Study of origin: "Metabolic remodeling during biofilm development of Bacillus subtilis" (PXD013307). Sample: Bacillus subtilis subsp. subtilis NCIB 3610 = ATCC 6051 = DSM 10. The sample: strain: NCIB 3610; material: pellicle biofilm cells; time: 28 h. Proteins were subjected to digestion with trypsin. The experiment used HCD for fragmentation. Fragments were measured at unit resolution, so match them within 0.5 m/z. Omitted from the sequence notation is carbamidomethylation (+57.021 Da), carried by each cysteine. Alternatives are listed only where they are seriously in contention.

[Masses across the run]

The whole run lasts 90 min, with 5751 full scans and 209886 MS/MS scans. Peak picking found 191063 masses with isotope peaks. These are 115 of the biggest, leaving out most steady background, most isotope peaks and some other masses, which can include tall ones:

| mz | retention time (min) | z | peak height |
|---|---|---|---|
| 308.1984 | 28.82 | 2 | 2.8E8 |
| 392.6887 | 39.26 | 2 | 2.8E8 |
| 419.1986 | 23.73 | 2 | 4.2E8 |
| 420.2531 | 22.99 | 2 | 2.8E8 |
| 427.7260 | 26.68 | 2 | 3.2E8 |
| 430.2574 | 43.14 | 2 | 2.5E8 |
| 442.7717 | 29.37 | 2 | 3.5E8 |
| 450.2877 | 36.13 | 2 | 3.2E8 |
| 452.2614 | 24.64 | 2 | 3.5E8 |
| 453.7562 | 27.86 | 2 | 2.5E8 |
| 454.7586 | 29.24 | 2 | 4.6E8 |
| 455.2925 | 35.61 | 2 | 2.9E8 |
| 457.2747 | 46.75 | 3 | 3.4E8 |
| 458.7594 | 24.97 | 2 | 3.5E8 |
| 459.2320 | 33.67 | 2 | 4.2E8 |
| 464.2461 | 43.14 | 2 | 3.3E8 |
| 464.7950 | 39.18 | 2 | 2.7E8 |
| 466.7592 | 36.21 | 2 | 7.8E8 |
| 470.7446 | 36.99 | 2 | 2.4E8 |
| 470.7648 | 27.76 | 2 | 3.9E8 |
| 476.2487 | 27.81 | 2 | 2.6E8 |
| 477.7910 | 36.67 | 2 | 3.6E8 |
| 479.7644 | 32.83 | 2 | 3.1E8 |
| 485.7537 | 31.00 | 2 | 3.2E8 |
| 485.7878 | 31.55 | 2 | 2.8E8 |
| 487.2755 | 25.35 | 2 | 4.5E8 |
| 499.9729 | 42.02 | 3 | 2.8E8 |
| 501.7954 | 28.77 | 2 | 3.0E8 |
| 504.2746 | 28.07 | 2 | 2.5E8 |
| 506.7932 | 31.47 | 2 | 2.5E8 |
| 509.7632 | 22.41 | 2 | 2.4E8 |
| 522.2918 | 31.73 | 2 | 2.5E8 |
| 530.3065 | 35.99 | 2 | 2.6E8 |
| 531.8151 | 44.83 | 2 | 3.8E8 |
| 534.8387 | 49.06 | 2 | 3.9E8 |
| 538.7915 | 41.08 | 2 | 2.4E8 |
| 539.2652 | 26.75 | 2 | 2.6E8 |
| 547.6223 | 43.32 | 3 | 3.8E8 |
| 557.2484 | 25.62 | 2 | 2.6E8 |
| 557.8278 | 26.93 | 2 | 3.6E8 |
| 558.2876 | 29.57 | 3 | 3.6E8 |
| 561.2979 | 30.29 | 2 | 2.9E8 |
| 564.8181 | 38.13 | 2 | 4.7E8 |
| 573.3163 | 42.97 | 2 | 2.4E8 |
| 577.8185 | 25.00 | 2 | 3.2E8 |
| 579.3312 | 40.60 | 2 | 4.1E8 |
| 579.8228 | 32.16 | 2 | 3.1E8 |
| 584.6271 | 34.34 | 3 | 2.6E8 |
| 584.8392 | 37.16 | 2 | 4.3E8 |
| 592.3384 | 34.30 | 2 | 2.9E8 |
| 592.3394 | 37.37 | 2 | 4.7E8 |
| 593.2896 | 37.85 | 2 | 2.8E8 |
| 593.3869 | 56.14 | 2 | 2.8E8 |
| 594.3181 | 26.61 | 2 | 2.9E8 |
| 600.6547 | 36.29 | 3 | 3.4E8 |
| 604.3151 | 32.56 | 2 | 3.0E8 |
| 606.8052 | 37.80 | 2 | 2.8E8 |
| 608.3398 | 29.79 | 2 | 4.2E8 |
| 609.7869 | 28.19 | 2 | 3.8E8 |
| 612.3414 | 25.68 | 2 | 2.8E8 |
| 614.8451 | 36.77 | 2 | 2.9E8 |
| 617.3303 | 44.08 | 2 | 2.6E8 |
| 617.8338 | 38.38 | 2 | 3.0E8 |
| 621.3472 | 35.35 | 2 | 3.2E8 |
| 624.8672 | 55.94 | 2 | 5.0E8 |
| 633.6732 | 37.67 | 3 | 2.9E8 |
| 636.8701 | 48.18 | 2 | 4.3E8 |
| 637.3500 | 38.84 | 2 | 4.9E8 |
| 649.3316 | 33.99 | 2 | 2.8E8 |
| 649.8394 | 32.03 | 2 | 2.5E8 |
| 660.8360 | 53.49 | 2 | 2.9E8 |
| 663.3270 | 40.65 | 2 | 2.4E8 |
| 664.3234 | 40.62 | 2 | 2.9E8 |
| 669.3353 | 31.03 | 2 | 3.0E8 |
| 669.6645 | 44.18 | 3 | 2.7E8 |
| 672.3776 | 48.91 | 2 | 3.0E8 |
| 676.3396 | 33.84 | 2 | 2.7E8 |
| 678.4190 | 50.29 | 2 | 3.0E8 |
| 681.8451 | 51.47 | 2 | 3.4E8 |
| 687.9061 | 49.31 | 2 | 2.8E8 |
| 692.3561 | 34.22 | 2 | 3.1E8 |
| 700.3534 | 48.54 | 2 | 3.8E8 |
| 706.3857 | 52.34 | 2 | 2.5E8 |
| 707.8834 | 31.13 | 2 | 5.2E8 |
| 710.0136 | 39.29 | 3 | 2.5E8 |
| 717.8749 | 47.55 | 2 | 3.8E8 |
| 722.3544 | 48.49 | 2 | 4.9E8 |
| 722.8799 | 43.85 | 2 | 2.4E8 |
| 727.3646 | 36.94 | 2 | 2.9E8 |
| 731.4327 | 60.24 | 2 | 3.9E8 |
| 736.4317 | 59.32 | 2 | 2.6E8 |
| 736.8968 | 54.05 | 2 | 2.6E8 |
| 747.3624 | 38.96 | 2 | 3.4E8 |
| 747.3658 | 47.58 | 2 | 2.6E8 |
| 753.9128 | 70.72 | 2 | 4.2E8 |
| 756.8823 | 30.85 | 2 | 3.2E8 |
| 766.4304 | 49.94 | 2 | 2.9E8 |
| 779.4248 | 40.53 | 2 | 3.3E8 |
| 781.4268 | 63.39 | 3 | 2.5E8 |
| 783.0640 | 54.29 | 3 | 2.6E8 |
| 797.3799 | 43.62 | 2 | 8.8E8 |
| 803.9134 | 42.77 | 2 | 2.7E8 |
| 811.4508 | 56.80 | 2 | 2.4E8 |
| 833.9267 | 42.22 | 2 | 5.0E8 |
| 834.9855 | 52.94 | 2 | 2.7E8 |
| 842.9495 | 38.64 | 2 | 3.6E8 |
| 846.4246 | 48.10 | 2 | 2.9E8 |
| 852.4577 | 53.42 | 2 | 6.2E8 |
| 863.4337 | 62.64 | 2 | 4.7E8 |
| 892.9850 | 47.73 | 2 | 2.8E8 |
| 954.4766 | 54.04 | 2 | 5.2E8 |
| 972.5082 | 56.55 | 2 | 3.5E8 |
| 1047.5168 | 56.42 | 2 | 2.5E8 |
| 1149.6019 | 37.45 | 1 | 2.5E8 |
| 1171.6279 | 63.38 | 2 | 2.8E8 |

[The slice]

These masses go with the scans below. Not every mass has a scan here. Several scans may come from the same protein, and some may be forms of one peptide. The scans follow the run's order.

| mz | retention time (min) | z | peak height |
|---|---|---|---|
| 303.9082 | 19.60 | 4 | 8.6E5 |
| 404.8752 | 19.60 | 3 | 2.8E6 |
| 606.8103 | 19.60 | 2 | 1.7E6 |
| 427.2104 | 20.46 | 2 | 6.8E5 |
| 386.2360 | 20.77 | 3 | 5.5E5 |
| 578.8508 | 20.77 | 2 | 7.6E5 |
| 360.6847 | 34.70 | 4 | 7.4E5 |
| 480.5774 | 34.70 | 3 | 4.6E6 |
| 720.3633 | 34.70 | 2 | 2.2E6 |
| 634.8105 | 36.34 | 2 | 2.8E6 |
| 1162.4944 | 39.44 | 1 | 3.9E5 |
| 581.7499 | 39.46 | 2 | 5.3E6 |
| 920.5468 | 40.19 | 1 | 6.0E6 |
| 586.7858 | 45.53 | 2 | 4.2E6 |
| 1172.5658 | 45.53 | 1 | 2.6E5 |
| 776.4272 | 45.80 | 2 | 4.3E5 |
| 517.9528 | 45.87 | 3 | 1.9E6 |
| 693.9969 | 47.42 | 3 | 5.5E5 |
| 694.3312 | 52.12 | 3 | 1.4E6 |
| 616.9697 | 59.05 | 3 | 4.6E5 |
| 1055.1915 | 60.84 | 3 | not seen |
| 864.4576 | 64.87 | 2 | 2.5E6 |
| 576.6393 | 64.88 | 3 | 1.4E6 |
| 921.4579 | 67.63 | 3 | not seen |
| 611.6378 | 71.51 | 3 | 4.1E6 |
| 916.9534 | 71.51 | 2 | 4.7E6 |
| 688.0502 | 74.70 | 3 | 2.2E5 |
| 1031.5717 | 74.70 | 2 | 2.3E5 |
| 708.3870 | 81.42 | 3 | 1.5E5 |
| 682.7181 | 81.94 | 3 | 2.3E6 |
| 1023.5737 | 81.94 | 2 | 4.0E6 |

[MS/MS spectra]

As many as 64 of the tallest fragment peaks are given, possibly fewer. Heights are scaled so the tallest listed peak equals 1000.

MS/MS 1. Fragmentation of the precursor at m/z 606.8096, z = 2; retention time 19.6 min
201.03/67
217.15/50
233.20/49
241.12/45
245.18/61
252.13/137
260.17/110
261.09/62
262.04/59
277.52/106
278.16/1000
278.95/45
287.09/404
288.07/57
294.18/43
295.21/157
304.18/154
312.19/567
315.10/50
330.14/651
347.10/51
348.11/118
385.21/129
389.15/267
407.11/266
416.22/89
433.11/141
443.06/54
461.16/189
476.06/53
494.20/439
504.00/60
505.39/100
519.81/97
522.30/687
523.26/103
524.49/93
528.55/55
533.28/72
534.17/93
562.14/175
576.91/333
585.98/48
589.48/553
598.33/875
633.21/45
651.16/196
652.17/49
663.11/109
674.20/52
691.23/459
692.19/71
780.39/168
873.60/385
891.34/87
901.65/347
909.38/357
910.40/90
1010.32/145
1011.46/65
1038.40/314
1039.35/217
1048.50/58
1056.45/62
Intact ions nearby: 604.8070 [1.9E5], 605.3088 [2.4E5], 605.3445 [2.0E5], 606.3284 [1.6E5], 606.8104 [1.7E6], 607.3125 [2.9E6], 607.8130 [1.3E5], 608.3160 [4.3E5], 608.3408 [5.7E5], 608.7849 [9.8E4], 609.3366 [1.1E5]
Identified fragments:
| m/z | ion |
|---|---|
| 312.19 | y2+ |
| 522.30 | y4+ |
| 651.16 | y5+ |
| 780.39 | y6+ |
| 909.38 | y7+ |
| 533.28 | y8++ |
| 304.18 | b2+ |
| 433.11 | b3+ |
| 562.14 | b4+ |
| 691.23 | b5+ |
| 1038.40 | b8+ |
| 519.81 | b8++ |
| 294.18 | y2-H2O+ |
| 295.21 | y2-NH3+ |
| 407.11 | y3-H2O+ |
| 633.21 | y5-H2O+ |
| 891.34 | y7-H2O+ |
| 1048.50 | y8-NH3+ |
| 287.09 | b2-NH3+ |
| 416.22 | b3-NH3+ |
| 674.20 | b5-NH3+ |
| 534.17 | a4+ |
| 523.26 | y4+ M+1 |
| 652.17 | y5+ M+1 |
| 692.19 | b5+ M+1 |
| 910.40 | y7+ M+1 |
| 1039.35 | b8+ M+1 |
Proposed peptide: FREEEPIHR (very high, 99%)

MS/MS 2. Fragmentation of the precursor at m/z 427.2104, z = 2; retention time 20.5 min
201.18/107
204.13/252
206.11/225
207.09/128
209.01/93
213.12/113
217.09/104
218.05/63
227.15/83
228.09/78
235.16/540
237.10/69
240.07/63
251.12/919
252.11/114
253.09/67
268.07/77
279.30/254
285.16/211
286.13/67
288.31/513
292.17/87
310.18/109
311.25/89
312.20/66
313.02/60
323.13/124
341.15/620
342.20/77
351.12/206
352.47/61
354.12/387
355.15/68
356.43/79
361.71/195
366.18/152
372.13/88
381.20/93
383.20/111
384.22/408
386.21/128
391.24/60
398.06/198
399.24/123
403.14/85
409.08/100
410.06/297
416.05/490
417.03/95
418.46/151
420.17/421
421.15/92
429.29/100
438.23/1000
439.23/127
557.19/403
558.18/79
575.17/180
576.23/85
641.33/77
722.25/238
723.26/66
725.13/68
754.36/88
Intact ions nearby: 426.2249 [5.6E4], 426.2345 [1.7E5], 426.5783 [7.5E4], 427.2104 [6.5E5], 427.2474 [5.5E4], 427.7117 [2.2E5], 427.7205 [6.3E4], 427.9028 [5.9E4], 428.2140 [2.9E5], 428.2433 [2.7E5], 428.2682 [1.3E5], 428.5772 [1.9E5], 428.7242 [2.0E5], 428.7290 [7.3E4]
Identified fragments:
| m/z | ion |
|---|---|
| 204.13 | y2+ |
| 341.15 | y3+ |
| 438.23 | y4+ |
| 575.17 | y5+ |
| 288.31 | y5++ |
| 722.25 | y6+ |
| 361.71 | y6++ |
| 416.05 | b3+ |
| 354.12 | b6++ |
| 323.13 | y3-H2O+ |
| 398.06 | b3-H2O+ |
| 251.12 | a2+ |
| 418.46 | prec-H2O++ |
| 417.03 | b3+ M+1 |
| 439.23 | y4+ M+1 |
| 576.23 | y5+ M+1 |
| 723.26 | y6+ M+1 |
Proposed peptide: MFHPHGK (very high, 99%)

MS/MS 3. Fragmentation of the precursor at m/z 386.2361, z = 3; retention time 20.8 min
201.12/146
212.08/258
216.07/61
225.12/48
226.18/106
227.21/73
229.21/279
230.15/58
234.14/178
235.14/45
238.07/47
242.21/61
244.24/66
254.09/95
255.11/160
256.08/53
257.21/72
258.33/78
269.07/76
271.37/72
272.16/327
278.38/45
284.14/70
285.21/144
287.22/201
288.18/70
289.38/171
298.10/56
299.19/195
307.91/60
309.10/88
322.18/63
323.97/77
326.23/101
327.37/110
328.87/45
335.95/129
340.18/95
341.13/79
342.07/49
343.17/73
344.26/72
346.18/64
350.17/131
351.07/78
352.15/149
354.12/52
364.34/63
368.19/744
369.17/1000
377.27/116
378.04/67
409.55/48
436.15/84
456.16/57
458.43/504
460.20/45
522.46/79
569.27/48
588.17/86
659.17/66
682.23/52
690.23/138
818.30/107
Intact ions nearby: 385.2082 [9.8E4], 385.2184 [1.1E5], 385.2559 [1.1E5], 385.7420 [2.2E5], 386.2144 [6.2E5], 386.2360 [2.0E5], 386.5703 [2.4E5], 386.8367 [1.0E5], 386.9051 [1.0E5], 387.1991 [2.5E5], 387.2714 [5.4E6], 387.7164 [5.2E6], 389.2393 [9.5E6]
Identified fragments:
| m/z | ion |
|---|---|
| 460.20 | y4+ |
| 690.23 | y6+ |
| 818.30 | y7+ |
| 458.43 | y8++ |
| 242.21 | b2+ |
| 216.07 | y2-H2O+ |
| 340.18 | b6-H2O++ |
| 234.14 | y2+ or b4++ |
Proposed peptide: IKPKDDLISK (very high, 98%)

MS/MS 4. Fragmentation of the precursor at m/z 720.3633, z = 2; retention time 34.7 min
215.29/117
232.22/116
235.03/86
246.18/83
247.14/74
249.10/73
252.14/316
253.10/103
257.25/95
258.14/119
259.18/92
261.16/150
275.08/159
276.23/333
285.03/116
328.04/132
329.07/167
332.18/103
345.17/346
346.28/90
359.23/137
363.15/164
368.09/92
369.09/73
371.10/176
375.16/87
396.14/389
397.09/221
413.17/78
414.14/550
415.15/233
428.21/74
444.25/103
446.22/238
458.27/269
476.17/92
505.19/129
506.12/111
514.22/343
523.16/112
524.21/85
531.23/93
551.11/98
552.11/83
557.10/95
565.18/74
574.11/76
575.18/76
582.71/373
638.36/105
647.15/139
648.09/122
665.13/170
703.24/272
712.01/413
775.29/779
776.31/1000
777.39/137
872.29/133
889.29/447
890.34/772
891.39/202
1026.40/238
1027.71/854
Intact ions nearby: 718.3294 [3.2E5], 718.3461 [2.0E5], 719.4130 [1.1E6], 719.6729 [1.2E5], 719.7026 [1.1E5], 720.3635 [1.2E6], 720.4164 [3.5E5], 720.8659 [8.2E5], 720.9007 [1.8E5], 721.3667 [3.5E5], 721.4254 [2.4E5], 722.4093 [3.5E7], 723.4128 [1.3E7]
Identified fragments:
| m/z | ion |
|---|---|
| 345.17 | y3+ |
| 444.25 | y4+ |
| 531.23 | y5+ |
| 775.29 | y7+ |
| 889.29 | y8+ |
| 1026.40 | y9+ |
| 582.71 | y10++ |
| 414.14 | b3+ |
| 551.11 | b4+ |
| 665.13 | b5+ |
| 328.04 | y3-NH3+ |
| 872.29 | y8-NH3+ |
| 396.14 | b3-H2O+ |
| 647.15 | b5-H2O+ |
| 249.10 | a2+ |
| 523.16 | a4+ |
| 514.22 | y5-NH3+ or y9++ |
Proposed peptide: EFHHNPFSVLGR (very high, 99%)

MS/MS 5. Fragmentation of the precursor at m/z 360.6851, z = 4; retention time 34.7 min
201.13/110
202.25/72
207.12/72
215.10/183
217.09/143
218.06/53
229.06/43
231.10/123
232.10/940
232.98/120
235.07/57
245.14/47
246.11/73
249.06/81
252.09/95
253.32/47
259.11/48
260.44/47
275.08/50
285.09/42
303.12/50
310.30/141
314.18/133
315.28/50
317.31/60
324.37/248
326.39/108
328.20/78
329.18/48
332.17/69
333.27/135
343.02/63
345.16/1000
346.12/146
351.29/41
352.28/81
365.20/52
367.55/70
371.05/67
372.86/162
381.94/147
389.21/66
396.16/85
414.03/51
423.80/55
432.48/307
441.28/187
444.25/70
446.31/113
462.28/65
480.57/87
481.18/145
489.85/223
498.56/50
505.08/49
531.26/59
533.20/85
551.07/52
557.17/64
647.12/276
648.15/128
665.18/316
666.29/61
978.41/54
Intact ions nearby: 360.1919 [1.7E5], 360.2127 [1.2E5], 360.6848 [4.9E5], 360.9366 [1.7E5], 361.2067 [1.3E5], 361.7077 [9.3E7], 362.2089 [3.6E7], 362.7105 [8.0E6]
The same neutral mass as scan 4, in a different charge state and at about the same time. Recurring here: scan 4's b3+, b4+, b5+, y3+, y4+ and y5+.
Identified fragments:
| m/z | ion |
|---|---|
| 232.10 | y2+ |
| 345.16 | y3+ |
| 444.25 | y4+ |
| 531.26 | y5+ |
| 414.03 | b3+ |
| 551.07 | b4+ |
| 665.18 | b5+ |
| 333.27 | b5++ |
| 381.94 | b6++ |
| 215.10 | y2-NH3+ |
| 328.20 | y3-NH3+ |
| 259.11 | b2-H2O+ |
| 396.16 | b3-H2O+ |
| 533.20 | b4-H2O+ |
| 372.86 | b6-H2O++ |
| 446.31 | b7-H2O++ |
| 978.41 | b8-H2O+ |
| 489.85 | b8-H2O++ |
| 249.06 | a2+ |
| 666.29 | b5+ M+1 |
Proposed peptide: EFHHNPFSVLGR (very high, 99%)

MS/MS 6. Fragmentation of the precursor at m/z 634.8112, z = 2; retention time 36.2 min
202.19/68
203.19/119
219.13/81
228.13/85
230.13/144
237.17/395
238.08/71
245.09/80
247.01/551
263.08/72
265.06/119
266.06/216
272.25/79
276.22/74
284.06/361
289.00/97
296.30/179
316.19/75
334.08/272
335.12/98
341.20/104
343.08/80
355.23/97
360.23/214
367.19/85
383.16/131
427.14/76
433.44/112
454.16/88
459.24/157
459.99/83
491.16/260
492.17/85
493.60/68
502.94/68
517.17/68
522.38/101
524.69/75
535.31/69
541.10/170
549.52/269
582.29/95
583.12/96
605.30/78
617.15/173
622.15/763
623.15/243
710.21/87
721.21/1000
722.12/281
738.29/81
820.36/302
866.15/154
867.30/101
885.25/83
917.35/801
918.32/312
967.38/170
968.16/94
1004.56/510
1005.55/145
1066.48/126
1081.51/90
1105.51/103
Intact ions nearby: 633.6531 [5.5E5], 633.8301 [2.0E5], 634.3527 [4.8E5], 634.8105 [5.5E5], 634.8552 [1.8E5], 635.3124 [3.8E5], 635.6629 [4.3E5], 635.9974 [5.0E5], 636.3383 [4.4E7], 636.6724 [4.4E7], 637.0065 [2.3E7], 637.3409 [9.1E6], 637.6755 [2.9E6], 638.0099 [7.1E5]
Identified fragments:
| m/z | ion |
|---|---|
| 289.00 | y2+ |
| 360.23 | y3+ |
| 491.16 | y4+ |
| 622.15 | y5+ |
| 721.21 | y6+ |
| 820.36 | y7+ |
| 917.35 | y8+ |
| 459.24 | y8++ |
| 1004.56 | y9+ |
| 502.94 | y9++ |
| 1105.51 | y10+ |
| 265.06 | b2+ |
| 272.25 | y2-NH3+ |
| 343.08 | y3-NH3+ |
| 605.30 | y5-NH3+ |
| 493.60 | y9-H2O++ |
| 247.01 | b2-H2O+ |
| 334.08 | b3-H2O+ |
| 237.17 | a2+ |
| 492.17 | y4+ M+1 |
| 623.15 | y5+ M+1 |
| 722.12 | y6+ M+1 |
| 918.32 | y8+ M+1 |
| 1005.55 | y9+ M+1 |
Proposed peptide: YTSPVVMMANR (very high, 99%)

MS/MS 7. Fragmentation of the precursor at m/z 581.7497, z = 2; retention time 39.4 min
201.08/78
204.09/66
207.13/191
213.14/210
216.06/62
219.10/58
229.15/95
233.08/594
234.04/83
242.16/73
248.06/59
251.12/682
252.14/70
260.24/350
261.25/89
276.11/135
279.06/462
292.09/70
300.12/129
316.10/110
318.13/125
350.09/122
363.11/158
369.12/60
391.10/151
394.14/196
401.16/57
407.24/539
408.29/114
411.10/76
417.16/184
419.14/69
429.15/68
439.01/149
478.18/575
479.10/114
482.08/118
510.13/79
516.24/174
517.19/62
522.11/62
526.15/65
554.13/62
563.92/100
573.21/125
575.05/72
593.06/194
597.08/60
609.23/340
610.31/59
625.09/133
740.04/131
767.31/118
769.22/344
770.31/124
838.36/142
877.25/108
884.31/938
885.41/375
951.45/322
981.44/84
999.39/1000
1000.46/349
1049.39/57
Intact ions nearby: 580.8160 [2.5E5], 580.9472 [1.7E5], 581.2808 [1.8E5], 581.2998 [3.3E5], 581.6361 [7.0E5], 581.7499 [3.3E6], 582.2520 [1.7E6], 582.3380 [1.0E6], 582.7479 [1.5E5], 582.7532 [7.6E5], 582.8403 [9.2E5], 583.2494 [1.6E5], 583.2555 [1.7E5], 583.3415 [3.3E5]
Identified fragments:
| m/z | ion |
|---|---|
| 260.24 | y2+ |
| 407.24 | y3+ |
| 478.18 | y4+ |
| 609.23 | y5+ |
| 769.22 | y6+ |
| 884.31 | y7+ |
| 999.39 | y8+ |
| 279.06 | b2+ |
| 394.14 | b3+ |
| 554.13 | b4+ |
| 242.16 | y2-H2O+ |
| 981.44 | y8-H2O+ |
| 251.12 | a2+ |
| 526.15 | a4+ |
| 408.29 | y3+ M+1 |
| 479.10 | y4+ M+1 |
| 610.31 | y5+ M+1 |
| 770.31 | y6+ M+1 |
| 885.41 | y7+ M+1 |
| 1000.46 | y8+ M+1 |
Proposed peptide: YDDCMAFLK (very high, 99%)

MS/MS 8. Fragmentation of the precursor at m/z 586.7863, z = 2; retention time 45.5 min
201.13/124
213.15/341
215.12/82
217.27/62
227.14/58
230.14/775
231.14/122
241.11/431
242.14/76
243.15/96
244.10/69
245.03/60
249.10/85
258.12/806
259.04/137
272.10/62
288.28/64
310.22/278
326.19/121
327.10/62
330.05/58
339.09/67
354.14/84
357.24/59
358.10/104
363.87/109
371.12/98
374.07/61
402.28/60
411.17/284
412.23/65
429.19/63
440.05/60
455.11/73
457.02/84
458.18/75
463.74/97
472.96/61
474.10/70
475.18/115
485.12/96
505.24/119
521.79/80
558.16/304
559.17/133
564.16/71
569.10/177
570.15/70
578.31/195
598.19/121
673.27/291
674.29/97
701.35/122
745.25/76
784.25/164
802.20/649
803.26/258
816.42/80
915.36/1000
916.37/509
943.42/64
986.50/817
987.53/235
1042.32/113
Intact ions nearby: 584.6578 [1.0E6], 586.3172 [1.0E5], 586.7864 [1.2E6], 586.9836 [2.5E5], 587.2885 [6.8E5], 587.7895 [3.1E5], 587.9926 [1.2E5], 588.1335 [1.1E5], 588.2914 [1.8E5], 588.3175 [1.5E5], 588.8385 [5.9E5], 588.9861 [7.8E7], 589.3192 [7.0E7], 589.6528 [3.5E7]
Identified fragments:
| m/z | ion |
|---|---|
| 310.22 | y2+ |
| 411.17 | y3+ |
| 558.16 | y4+ |
| 673.27 | y5+ |
| 802.20 | y6+ |
| 915.36 | y7+ |
| 986.50 | y8+ |
| 258.12 | b2+ |
| 371.12 | b3+ |
| 354.14 | b3-NH3+ |
| 745.25 | b6-NH3+ |
| 230.14 | a2+ |
| 412.23 | y3+ M+1 |
| 559.17 | y4+ M+1 |
| 674.29 | y5+ M+1 |
| 803.26 | y6+ M+1 |
| 916.37 | y7+ M+1 |
| 987.53 | y8+ M+1 |
Proposed peptide: WAIEDFTYK (very high, 99%)

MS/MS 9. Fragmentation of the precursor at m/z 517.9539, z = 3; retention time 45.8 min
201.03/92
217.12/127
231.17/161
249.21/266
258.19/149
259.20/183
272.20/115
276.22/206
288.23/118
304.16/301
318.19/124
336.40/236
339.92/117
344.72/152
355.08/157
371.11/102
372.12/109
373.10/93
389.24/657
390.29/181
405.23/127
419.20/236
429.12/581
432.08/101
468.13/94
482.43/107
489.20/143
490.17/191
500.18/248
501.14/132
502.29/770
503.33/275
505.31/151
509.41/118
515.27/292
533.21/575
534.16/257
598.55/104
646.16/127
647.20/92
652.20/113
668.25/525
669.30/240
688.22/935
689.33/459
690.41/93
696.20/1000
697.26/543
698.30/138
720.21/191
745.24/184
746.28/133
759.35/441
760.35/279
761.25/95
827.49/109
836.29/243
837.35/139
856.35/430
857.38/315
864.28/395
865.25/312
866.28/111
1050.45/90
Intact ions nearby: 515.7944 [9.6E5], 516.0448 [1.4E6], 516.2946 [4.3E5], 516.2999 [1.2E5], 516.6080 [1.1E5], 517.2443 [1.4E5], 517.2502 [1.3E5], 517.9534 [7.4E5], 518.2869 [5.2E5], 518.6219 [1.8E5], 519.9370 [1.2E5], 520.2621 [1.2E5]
Identified fragments:
| m/z | ion |
|---|---|
| 389.24 | y3+ |
| 502.29 | y4+ |
| 688.22 | y5+ |
| 344.72 | y5++ |
| 759.35 | y6+ |
| 856.35 | y7+ |
| 429.12 | y7++ |
| 304.16 | b2+ |
| 432.08 | b4+ |
| 533.21 | b5+ |
| 696.20 | b6+ |
| 864.28 | b8+ |
| 1050.45 | b9+ |
| 515.27 | b5-H2O+ |
| 276.22 | y2+ or a2+ |
| 371.11 | y3-H2O+ or y6-H2O++ |
| 390.29 | y3+ M+1 |
| 503.33 | y4+ M+1 |
| 534.16 | b5+ M+1 |
| 697.26 | b6+ M+1 |
| 760.35 | y6+ M+1 |
Proposed peptide: RFGATYPAWLITR (very high, 99%)

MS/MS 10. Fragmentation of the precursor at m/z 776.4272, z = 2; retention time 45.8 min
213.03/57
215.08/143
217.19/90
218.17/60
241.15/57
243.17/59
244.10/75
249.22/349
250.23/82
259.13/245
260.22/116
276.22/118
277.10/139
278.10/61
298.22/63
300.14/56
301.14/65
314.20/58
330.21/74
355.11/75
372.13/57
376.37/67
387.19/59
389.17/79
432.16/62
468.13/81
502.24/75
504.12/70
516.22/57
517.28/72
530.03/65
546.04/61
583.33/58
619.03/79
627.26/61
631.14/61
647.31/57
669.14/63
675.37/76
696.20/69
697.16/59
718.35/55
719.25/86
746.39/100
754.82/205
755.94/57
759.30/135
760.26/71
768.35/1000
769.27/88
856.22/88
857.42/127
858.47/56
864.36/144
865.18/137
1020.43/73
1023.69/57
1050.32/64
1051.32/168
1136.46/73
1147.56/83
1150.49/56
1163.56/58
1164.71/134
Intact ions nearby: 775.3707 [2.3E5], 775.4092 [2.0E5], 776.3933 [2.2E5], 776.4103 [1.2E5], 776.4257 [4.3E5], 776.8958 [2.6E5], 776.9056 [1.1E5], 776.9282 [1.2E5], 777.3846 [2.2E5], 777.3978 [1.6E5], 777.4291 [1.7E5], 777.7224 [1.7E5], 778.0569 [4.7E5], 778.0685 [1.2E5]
Same neutral mass as scan 9, in a different charge state and at about the same time. The peaks in common include scan 9's b4+, b6+, b8+, b9+, y3+, y4+, y6+ and y7+.
Identified fragments:
| m/z | ion |
|---|---|
| 389.17 | y3+ |
| 502.24 | y4+ |
| 759.30 | y6+ |
| 856.22 | y7+ |
| 432.16 | b4+ |
| 696.20 | b6+ |
| 864.36 | b8+ |
| 1050.32 | b9+ |
| 1163.56 | b10+ |
| 259.13 | y2-NH3+ |
| 372.13 | y3-NH3+ |
| 516.22 | b5-NH3+ |
| 276.22 | y2+ or a2+ |
| 768.35 | prec-NH3++ |
| 760.26 | y6+ M+1 |
Proposed peptide: RFGATYPAWLITR (very high, 99%)

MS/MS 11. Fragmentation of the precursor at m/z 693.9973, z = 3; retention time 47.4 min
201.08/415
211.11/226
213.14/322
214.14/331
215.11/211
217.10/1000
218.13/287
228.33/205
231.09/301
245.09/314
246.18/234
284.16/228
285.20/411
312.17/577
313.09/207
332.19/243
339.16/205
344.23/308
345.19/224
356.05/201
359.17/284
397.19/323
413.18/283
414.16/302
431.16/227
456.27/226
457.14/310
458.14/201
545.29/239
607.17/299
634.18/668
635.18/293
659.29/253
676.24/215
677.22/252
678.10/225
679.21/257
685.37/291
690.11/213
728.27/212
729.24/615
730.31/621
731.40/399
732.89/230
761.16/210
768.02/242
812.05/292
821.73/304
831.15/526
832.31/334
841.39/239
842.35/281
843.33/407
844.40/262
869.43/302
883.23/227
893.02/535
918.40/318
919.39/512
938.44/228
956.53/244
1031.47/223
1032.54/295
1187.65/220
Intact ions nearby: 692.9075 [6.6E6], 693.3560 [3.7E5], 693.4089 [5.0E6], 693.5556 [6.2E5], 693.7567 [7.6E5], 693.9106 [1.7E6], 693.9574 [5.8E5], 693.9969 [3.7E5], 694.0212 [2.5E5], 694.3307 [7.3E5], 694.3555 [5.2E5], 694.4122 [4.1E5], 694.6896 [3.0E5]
Identified fragments:
| m/z | ion |
|---|---|
| 730.31 | y6+ |
| 812.05 | y14++ |
| 918.40 | y16++ |
| 245.09 | b2+ |
| 359.17 | b3+ |
| 545.29 | b5+ |
| 676.24 | b12++ |
| 217.10 | a2+ |
Proposed peptide: MLNVSEDIDFVSDHM[Oxidation]LAK (high, 90%)

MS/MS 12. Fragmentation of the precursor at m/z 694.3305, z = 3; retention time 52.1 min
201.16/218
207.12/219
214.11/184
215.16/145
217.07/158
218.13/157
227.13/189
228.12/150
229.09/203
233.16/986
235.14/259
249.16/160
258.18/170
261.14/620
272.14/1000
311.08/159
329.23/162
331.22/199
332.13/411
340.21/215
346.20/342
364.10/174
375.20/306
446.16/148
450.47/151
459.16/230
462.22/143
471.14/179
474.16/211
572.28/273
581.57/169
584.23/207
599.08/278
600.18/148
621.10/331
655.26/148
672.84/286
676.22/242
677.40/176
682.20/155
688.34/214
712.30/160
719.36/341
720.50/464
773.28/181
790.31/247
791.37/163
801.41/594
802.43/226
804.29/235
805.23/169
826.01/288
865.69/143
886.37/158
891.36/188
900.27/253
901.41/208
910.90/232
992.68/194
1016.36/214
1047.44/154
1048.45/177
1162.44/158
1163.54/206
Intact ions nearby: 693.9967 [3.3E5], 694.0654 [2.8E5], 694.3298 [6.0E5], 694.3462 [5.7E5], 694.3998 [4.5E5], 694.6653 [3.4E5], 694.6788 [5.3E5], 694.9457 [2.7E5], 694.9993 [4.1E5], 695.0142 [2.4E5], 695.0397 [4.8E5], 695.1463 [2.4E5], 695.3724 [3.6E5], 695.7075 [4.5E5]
Identified fragments:
| m/z | ion |
|---|---|
| 218.13 | y2+ |
| 331.22 | y3+ |
| 462.22 | y4+ |
| 801.41 | y7+ |
| 910.90 | y16++ |
| 261.14 | b2+ |
| 375.20 | b3+ |
| 474.16 | b4+ |
| 201.16 | y2-NH3+ |
| 233.16 | a2+ |
| 1162.44 | y10+ or b10-H2O+ |
| 688.34 | prec-H2O+++ |
| 802.43 | y7+ M+1 |
Proposed peptide: M[Oxidation]LNVSEDIDFVSDHMLAK with an M+1 precursor (very high, 99%)

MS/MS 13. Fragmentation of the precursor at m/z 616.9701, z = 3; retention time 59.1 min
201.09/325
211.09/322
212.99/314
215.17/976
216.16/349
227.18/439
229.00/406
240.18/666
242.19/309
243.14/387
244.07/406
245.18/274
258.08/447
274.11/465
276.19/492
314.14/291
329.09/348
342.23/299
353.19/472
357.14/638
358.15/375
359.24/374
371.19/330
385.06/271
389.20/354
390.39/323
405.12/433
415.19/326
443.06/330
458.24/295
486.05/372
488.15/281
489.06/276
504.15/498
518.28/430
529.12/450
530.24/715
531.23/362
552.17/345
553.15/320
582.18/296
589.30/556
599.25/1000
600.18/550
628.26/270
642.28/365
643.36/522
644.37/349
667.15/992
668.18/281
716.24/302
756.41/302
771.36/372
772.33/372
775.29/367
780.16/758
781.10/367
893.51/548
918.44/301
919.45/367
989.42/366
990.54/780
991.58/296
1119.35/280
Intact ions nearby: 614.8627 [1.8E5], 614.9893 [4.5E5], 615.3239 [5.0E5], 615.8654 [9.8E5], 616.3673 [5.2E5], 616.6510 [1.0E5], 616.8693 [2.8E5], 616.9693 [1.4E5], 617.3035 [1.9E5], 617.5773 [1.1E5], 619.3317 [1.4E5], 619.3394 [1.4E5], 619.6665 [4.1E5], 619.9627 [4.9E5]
Identified fragments:
| m/z | ion |
|---|---|
| 276.19 | y2+ |
| 552.17 | y4+ |
| 667.15 | y5+ |
| 780.16 | y6+ |
| 893.51 | y7+ |
| 258.08 | b3+ |
| 628.26 | b6+ |
| 415.19 | b8++ |
| 668.18 | y5+ M+1 |
| 781.10 | y6+ M+1 |
Proposed peptide: GSIEQIAEQLLDEM[Oxidation]EK (very high, 99%)

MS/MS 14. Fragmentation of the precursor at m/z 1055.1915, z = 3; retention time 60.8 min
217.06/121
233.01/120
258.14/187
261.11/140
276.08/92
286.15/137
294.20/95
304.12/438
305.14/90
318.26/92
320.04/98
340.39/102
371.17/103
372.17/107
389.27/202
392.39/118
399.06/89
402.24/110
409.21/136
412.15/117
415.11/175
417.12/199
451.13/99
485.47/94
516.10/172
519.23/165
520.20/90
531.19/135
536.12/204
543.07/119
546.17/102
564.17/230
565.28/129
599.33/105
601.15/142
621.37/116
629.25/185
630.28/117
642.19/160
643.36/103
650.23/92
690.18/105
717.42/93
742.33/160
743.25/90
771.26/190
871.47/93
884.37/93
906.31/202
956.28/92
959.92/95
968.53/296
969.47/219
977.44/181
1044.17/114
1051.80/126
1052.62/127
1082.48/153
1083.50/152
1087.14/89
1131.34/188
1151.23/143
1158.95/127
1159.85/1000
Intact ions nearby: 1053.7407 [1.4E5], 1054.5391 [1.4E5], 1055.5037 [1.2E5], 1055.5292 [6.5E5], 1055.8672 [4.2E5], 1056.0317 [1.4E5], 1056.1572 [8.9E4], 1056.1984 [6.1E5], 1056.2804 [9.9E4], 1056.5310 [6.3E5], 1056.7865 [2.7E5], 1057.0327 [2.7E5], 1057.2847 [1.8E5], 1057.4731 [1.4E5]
Identified fragments:
| m/z | ion |
|---|---|
| 402.24 | y3+ |
| 516.10 | y4+ |
| 629.25 | y5+ |
| 742.33 | y6+ |
| 871.47 | y7+ |
| 968.53 | y8+ |
| 1082.48 | y9+ |
| 1087.14 | y18++ |
| 1158.95 | y20++ |
| 304.12 | b3+ |
| 417.12 | b4+ |
| 564.17 | b5+ |
| 399.06 | b4-H2O+ |
| 546.17 | b5-H2O+ |
| 276.08 | a3+ |
| 743.25 | y6+ M+1 |
| 969.47 | y8+ M+1 |
Proposed peptide: GDMIFIGIGSANRDPNFFENPEILNINR (very high, 99%)

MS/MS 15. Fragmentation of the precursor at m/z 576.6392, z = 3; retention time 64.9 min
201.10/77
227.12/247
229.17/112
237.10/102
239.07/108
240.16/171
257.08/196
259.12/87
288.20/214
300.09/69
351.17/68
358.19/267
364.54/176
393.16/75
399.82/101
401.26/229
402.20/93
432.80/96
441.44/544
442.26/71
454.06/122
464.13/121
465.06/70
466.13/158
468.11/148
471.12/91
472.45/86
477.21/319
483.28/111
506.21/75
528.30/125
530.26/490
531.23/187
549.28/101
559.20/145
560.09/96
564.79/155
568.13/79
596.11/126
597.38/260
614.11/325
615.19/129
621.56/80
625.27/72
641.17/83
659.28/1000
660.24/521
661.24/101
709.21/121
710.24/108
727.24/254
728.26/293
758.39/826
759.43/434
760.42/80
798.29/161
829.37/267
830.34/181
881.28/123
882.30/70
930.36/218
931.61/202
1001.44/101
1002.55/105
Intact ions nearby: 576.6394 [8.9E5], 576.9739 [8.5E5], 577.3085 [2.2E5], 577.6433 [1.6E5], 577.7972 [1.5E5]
Identified fragments:
| m/z | ion |
|---|---|
| 288.20 | y2+ |
| 401.26 | y3+ |
| 201.10 | y3++ |
| 530.26 | y4+ |
| 659.28 | y5+ |
| 758.39 | y6+ |
| 829.37 | y7+ |
| 930.36 | y8+ |
| 1001.44 | y9+ |
| 257.08 | b2+ |
| 614.11 | b5+ |
| 727.24 | b6+ |
| 798.29 | b7+ |
| 399.82 | b7++ |
| 239.07 | b2-H2O+ |
| 709.21 | b6-H2O+ |
| 441.44 | b8-H2O++ |
| 466.13 | b4-NH3+ or y8++ |
| 531.23 | y4+ M+1 |
| 615.19 | b5+ M+1 |
| 660.24 | y5+ M+1 |
| 759.43 | y6+ M+1 |
| 830.34 | y7+ M+1 |
Proposed peptide: QQPEMIATAVEELLR (very high, 99%)

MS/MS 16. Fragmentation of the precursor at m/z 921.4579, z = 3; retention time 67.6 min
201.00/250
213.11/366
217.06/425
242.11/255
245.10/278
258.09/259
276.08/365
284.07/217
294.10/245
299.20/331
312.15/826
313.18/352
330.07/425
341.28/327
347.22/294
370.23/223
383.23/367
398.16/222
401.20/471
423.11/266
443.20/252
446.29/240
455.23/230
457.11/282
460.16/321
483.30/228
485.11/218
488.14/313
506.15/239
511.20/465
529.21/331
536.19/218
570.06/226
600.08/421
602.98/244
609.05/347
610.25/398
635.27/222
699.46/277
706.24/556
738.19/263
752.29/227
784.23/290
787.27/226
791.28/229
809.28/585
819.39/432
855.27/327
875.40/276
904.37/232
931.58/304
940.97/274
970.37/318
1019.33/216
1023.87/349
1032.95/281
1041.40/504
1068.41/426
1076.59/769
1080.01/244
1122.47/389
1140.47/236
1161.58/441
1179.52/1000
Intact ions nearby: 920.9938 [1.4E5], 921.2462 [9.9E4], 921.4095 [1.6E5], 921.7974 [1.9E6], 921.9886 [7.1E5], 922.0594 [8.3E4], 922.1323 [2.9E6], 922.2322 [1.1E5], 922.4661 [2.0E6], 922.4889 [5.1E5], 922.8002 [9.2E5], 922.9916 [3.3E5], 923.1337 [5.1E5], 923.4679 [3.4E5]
Identified fragments:
| m/z | ion |
|---|---|
| 506.15 | y4+ |
| 819.39 | y7+ |
| 1076.59 | y9+ |
| 791.28 | y13++ |
| 904.37 | y15++ |
| 1032.95 | y17++ |
| 1068.41 | y18++ |
| 258.09 | b3+ |
| 699.46 | b7+ |
Proposed peptide: GSIEQIAEQLLDEMEKENKADIMK (low, 45%)

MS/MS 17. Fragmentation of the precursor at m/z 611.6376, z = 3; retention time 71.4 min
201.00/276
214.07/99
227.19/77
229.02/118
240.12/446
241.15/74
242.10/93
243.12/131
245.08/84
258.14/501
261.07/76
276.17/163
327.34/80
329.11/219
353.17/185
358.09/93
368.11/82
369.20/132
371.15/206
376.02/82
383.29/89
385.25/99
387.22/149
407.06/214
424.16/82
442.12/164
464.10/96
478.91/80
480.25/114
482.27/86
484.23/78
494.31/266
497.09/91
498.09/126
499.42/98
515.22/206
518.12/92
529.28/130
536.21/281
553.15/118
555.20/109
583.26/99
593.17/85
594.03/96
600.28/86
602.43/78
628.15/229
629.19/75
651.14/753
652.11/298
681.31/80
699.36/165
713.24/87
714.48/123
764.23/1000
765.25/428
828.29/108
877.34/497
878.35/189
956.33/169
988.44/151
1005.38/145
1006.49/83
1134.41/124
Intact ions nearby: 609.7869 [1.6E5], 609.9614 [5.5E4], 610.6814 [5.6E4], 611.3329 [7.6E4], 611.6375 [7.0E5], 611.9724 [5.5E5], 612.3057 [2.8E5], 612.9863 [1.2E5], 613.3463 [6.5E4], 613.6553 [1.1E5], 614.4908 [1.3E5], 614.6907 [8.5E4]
Relative to scan 13, this peptide measures about 16.00 Da lighter. Shared peaks include that scan's b3+, b6+ and y2+. Moved by the same mass: scan 13's y4+ to 536.21, y5+ to 651.14, y6+ to 764.23, y7+ to 877.34.
Identified fragments:
| m/z | ion |
|---|---|
| 276.17 | y2+ |
| 407.06 | y3+ |
| 536.21 | y4+ |
| 651.14 | y5+ |
| 764.23 | y6+ |
| 877.34 | y7+ |
| 1005.38 | y8+ |
| 1134.41 | y9+ |
| 258.14 | b3+ |
| 387.22 | b4+ |
| 515.22 | b5+ |
| 628.15 | b6+ |
| 699.36 | b7+ |
| 828.29 | b8+ |
| 956.33 | b9+ |
| 478.91 | b9++ |
| 518.12 | y4-H2O+ |
| 240.12 | b3-H2O+ |
| 497.09 | b5-H2O+ |
| 498.09 | b5-NH3+ |
| 681.31 | b7-H2O+ |
| 629.19 | b6+ M+1 |
| 652.11 | y5+ M+1 |
| 765.25 | y6+ M+1 |
| 878.35 | y7+ M+1 |
| 1006.49 | y8+ M+1 |
Proposed peptide: GSIEQIAEQLLDEMEK (very high, 99%)

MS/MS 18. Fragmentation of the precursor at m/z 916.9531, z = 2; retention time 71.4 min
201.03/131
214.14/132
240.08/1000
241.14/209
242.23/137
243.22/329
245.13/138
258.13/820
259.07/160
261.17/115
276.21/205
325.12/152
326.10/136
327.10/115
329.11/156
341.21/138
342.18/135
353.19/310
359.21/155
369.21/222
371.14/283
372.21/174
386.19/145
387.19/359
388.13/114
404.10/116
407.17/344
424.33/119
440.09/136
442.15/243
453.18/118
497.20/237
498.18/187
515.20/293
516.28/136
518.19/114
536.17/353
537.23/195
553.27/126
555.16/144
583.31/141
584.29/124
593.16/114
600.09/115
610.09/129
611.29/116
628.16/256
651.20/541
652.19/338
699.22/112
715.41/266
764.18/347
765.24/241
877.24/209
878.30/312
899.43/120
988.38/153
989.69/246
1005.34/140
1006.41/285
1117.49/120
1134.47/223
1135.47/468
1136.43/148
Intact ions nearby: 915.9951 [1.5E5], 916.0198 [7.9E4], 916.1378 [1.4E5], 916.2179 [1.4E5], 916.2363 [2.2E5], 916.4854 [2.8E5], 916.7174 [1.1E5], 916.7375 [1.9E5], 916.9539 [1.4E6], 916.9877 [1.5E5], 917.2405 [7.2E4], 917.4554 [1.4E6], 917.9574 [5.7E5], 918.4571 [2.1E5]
The same neutral mass as scan 17, at another charge and at about the same time. The peaks in common include that scan's y2+, y3+, y4+, y5+, y6+, y7+, y8+ and y9+.
Identified fragments:
| m/z | ion |
|---|---|
| 276.21 | y2+ |
| 407.17 | y3+ |
| 536.17 | y4+ |
| 651.20 | y5+ |
| 764.18 | y6+ |
| 877.24 | y7+ |
| 1005.34 | y8+ |
| 1134.47 | y9+ |
| 258.13 | b3+ |
| 387.19 | b4+ |
| 515.20 | b5+ |
| 628.16 | b6+ |
| 699.22 | b7+ |
| 518.19 | y4-H2O+ |
| 988.38 | y8-NH3+ |
| 1117.49 | y9-NH3+ |
| 240.08 | b3-H2O+ |
| 369.21 | b4-H2O+ |
| 497.20 | b5-H2O+ |
| 359.21 | a4+ |
| 388.13 | b4+ M+1 |
| 516.28 | b5+ M+1 |
Proposed peptide: GSIEQIAEQLLDEMEK (very high, 99%)

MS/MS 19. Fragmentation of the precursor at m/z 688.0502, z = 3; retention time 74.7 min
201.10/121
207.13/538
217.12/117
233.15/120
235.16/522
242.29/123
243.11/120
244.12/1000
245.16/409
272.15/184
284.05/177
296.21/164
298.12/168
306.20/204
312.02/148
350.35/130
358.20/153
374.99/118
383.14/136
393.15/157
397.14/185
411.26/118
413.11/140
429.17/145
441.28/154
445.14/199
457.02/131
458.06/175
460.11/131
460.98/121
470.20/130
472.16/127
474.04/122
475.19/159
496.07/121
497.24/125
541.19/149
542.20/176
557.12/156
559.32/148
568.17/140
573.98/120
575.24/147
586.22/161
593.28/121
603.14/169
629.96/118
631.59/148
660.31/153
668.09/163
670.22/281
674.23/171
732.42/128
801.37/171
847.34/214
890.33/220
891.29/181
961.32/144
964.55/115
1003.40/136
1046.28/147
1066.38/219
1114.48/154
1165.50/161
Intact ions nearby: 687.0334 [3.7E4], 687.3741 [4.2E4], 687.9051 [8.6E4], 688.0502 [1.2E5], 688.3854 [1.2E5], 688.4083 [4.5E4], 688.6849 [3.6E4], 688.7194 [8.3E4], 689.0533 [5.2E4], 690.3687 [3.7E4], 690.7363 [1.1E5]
Identified fragments:
| m/z | ion |
|---|---|
| 244.12 | y2+ |
| 674.23 | y6+ |
| 890.33 | y8+ |
| 1003.40 | y9+ |
| 235.16 | b2+ |
| 306.20 | b3+ |
| 393.15 | b4+ |
| 603.14 | b6+ |
| 847.34 | b8+ |
| 397.14 | y4-NH3+ |
| 374.99 | b4-H2O+ |
| 207.13 | a2+ |
Proposed peptide: SFASPLPFIVISELM[Oxidation]GIPK (very high, 99%)

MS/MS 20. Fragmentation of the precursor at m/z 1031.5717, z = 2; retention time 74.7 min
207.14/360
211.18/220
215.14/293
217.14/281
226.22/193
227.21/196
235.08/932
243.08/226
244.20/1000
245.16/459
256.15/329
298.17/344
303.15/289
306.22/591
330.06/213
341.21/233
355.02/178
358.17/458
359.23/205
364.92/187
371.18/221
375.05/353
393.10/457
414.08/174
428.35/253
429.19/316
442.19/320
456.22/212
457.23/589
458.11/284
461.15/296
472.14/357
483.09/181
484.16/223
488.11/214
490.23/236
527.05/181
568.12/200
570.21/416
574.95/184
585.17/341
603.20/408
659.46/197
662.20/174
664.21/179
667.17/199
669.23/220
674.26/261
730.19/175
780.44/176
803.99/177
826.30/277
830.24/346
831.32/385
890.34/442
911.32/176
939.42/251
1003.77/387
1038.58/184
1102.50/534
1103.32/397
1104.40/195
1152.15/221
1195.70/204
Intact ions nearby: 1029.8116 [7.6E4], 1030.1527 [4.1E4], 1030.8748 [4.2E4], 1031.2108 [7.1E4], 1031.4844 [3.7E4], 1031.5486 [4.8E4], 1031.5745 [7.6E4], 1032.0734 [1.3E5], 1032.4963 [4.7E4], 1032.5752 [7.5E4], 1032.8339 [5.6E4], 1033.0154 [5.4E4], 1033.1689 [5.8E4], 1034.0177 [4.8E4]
Same neutral mass as scan 19, at another charge and at about the same time. Shared peaks include scan 19's b2+, b3+, b4+, b6+, y2+, y6+, y8+ and y9+.
Identified fragments:
| m/z | ion |
|---|---|
| 244.20 | y2+ |
| 414.08 | y4+ |
| 674.26 | y6+ |
| 890.34 | y8+ |
| 1003.77 | y9+ |
| 1102.50 | y10+ |
| 235.08 | b2+ |
| 306.22 | b3+ |
| 393.10 | b4+ |
| 490.23 | b5+ |
| 603.20 | b6+ |
| 226.22 | y2-H2O+ |
| 217.14 | b2-H2O+ |
| 375.05 | b4-H2O+ |
| 472.14 | b5-H2O+ |
| 585.17 | b6-H2O+ |
| 207.14 | a2+ |
| 1103.32 | y10+ M+1 |
Proposed peptide: SFASPLPFIVISELM[Oxidation]GIPK (very high, 99%)

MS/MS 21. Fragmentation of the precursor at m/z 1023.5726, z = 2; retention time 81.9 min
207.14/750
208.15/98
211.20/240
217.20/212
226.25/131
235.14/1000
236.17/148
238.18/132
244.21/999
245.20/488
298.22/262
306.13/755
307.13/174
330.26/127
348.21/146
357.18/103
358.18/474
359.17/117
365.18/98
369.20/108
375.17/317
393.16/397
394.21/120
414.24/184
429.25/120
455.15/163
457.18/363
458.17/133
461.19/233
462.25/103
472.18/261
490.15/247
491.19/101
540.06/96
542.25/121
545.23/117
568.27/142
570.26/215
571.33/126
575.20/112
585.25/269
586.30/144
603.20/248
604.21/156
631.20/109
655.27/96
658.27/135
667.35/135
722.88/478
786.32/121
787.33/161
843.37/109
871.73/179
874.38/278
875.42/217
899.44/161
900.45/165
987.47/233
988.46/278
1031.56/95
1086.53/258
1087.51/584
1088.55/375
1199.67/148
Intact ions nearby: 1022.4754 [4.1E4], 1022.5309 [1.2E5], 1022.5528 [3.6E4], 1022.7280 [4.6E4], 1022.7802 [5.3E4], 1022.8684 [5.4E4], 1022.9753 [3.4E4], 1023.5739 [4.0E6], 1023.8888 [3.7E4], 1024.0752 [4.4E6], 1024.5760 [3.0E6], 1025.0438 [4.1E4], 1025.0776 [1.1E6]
Compared with scan 19, this peptide measures about 16.00 Da lighter. Recurring here: that scan's b2+, b3+, b4+, b6+ and y2+. Moved by the same mass: that scan's y6+ to 658.27, y8+ to 874.38, y9+ to 987.47.
Identified fragments:
| m/z | ion |
|---|---|
| 244.21 | y2+ |
| 357.18 | y3+ |
| 414.24 | y4+ |
| 545.23 | y5+ |
| 658.27 | y6+ |
| 787.33 | y7+ |
| 874.38 | y8+ |
| 987.47 | y9+ |
| 1086.53 | y10+ |
| 1199.67 | y11+ |
| 722.88 | y13++ |
| 235.14 | b2+ |
| 306.13 | b3+ |
| 393.16 | b4+ |
| 490.15 | b5+ |
| 603.20 | b6+ |
| 375.17 | b4-H2O+ |
| 472.18 | b5-H2O+ |
| 585.25 | b6-H2O+ |
| 207.14 | a2+ |
| 365.18 | a4+ |
| 575.20 | a6+ |
| 1031.56 | a10+ |
| 394.21 | b4+ M+1 |
| 491.19 | b5+ M+1 |
Proposed peptide: SFASPLPFIVISELMGIPK (very high, 99%)

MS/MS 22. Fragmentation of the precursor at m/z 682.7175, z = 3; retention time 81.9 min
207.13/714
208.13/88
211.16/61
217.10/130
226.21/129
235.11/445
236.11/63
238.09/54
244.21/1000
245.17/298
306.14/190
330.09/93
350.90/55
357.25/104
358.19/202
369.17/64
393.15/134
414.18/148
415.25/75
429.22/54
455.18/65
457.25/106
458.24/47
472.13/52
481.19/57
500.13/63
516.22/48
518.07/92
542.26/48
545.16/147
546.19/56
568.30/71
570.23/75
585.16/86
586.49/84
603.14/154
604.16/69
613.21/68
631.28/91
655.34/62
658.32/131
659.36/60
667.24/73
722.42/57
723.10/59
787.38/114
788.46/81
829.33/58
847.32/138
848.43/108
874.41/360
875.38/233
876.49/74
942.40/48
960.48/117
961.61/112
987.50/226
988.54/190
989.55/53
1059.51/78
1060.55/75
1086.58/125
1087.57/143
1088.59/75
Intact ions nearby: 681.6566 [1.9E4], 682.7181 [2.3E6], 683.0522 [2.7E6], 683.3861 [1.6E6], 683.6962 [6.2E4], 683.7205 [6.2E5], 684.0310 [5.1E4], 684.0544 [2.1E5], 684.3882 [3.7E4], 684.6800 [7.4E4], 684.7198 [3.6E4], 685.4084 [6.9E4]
Same neutral mass as scan 21, at another charge and at about the same time. Recurring here: scan 21's y4+, y5+, y6+, y7+, y8+, y9+, y10+ and y13++.
Identified fragments:
| m/z | ion |
|---|---|
| 244.21 | y2+ |
| 357.25 | y3+ |
| 414.18 | y4+ |
| 545.16 | y5+ |
| 658.32 | y6+ |
| 787.38 | y7+ |
| 874.41 | y8+ |
| 987.50 | y9+ |
| 1086.58 | y10+ |
| 722.42 | y13++ |
| 235.11 | b2+ |
| 306.14 | b3+ |
| 393.15 | b4+ |
| 603.14 | b6+ |
| 847.32 | b8+ |
| 960.48 | b9+ |
| 1059.51 | b10+ |
| 217.10 | b2-H2O+ |
| 585.16 | b6-H2O+ |
| 829.33 | b8-H2O+ |
| 207.13 | a2+ |
| 546.19 | y5+ M+1 |
| 604.16 | b6+ M+1 |
| 659.36 | y6+ M+1 |
| 875.38 | y8+ M+1 |
Proposed peptide: SFASPLPFIVISELMGIPK (very high, 99%)

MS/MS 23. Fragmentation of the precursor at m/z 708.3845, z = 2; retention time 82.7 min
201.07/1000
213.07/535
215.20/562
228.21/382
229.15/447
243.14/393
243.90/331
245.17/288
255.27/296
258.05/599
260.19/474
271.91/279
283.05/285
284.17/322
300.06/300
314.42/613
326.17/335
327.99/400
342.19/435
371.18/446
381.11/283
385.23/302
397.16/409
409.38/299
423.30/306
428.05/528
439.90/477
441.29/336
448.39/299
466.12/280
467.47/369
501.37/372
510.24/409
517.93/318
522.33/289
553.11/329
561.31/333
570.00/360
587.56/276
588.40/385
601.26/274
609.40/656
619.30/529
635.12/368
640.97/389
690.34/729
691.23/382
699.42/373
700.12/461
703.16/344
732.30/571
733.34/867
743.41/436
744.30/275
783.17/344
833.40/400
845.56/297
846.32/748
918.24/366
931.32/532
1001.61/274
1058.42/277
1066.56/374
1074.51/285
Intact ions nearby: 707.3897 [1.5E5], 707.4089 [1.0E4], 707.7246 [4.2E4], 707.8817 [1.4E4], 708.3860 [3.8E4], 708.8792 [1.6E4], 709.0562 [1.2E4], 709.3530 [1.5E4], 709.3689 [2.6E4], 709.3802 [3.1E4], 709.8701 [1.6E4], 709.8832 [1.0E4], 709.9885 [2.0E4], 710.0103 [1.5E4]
Identified fragments:
| m/z | ion |
|---|---|
| 260.19 | y2+ |
| 423.30 | y3+ |
| 522.33 | y4+ |
| 619.30 | y5+ |
| 846.32 | y7+ |
| 1058.42 | y9+ |
| 587.56 | y10++ |
| 243.14 | b2+ |
| 570.00 | b5+ |
| 601.26 | y5-H2O+ |
| 215.20 | a2+ |
| 699.42 | prec-H2O++ |
Proposed peptide: IEDDPARPVYIK (low, 45%)

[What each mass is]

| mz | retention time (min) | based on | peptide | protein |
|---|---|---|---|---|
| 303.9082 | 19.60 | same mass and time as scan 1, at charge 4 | FREEEPIHR | pksS |
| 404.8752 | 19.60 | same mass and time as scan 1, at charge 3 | FREEEPIHR | pksS |
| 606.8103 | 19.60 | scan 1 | FREEEPIHR | pksS |
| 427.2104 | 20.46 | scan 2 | MFHPHGK | pksS |
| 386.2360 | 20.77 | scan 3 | IKPKDDLISK | pksS |
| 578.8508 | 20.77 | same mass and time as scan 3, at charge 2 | IKPKDDLISK | pksS |
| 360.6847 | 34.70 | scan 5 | EFHHNPFSVLGR | pksS |
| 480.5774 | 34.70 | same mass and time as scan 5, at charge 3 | EFHHNPFSVLGR | pksS |
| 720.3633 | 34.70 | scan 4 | EFHHNPFSVLGR | pksS |
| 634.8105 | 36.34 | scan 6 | YTSPVVMMANR | pksS |
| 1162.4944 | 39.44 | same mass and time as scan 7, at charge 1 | YDDCMAFLK | pksS |
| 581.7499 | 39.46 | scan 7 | YDDCMAFLK | pksS |
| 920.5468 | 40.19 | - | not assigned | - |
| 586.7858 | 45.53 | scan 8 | WAIEDFTYK | pksS |
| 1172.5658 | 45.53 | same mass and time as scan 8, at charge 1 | WAIEDFTYK | pksS |
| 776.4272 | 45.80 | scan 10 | RFGATYPAWLITR | pksS |
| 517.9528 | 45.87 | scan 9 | RFGATYPAWLITR | pksS |
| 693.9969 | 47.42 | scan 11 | MLNVSEDIDFVSDHM[Oxidation]LAK | pksS |
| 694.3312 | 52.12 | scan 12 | M[Oxidation]LNVSEDIDFVSDHMLAK with an M+1 precursor | pksS |
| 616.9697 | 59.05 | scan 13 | GSIEQIAEQLLDEM[Oxidation]EK | pksS |
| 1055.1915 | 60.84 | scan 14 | GDMIFIGIGSANRDPNFFENPEILNINR | pksS |
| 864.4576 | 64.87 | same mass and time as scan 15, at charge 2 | QQPEMIATAVEELLR | pksS |
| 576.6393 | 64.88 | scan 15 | QQPEMIATAVEELLR | pksS |
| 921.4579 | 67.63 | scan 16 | GSIEQIAEQLLDEMEKENKADIMK (only a guess) | pksS, if the peptide is right |
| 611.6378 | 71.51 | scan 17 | GSIEQIAEQLLDEMEK | pksS |
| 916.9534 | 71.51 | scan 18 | GSIEQIAEQLLDEMEK | pksS |
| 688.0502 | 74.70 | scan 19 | SFASPLPFIVISELM[Oxidation]GIPK | pksS |
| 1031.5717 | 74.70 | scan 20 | SFASPLPFIVISELM[Oxidation]GIPK | pksS |
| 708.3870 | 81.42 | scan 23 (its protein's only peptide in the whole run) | IEDDPARPVYIK (only a guess) | yrkP, if the peptide is right (rests on one peptide) |
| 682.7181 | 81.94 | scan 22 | SFASPLPFIVISELMGIPK | pksS |
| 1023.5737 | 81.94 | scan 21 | SFASPLPFIVISELMGIPK | pksS |

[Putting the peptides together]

- Scans 1, 2, 3, 4, 5, 6, 7, 8, 9, 10, 11, 12, 13, 14, 15, 17, 18, 19, 20, 21 and 22: 13 peptides of Polyketide biosynthesis cytochrome P450 PksS (pksS, O31785). These scans cover residues 5-32, 37-58, 77-94, 120-135, 144-162, 206-215, 269-303 and 310-337 of its 405 residues. Scan 16 may belong here too.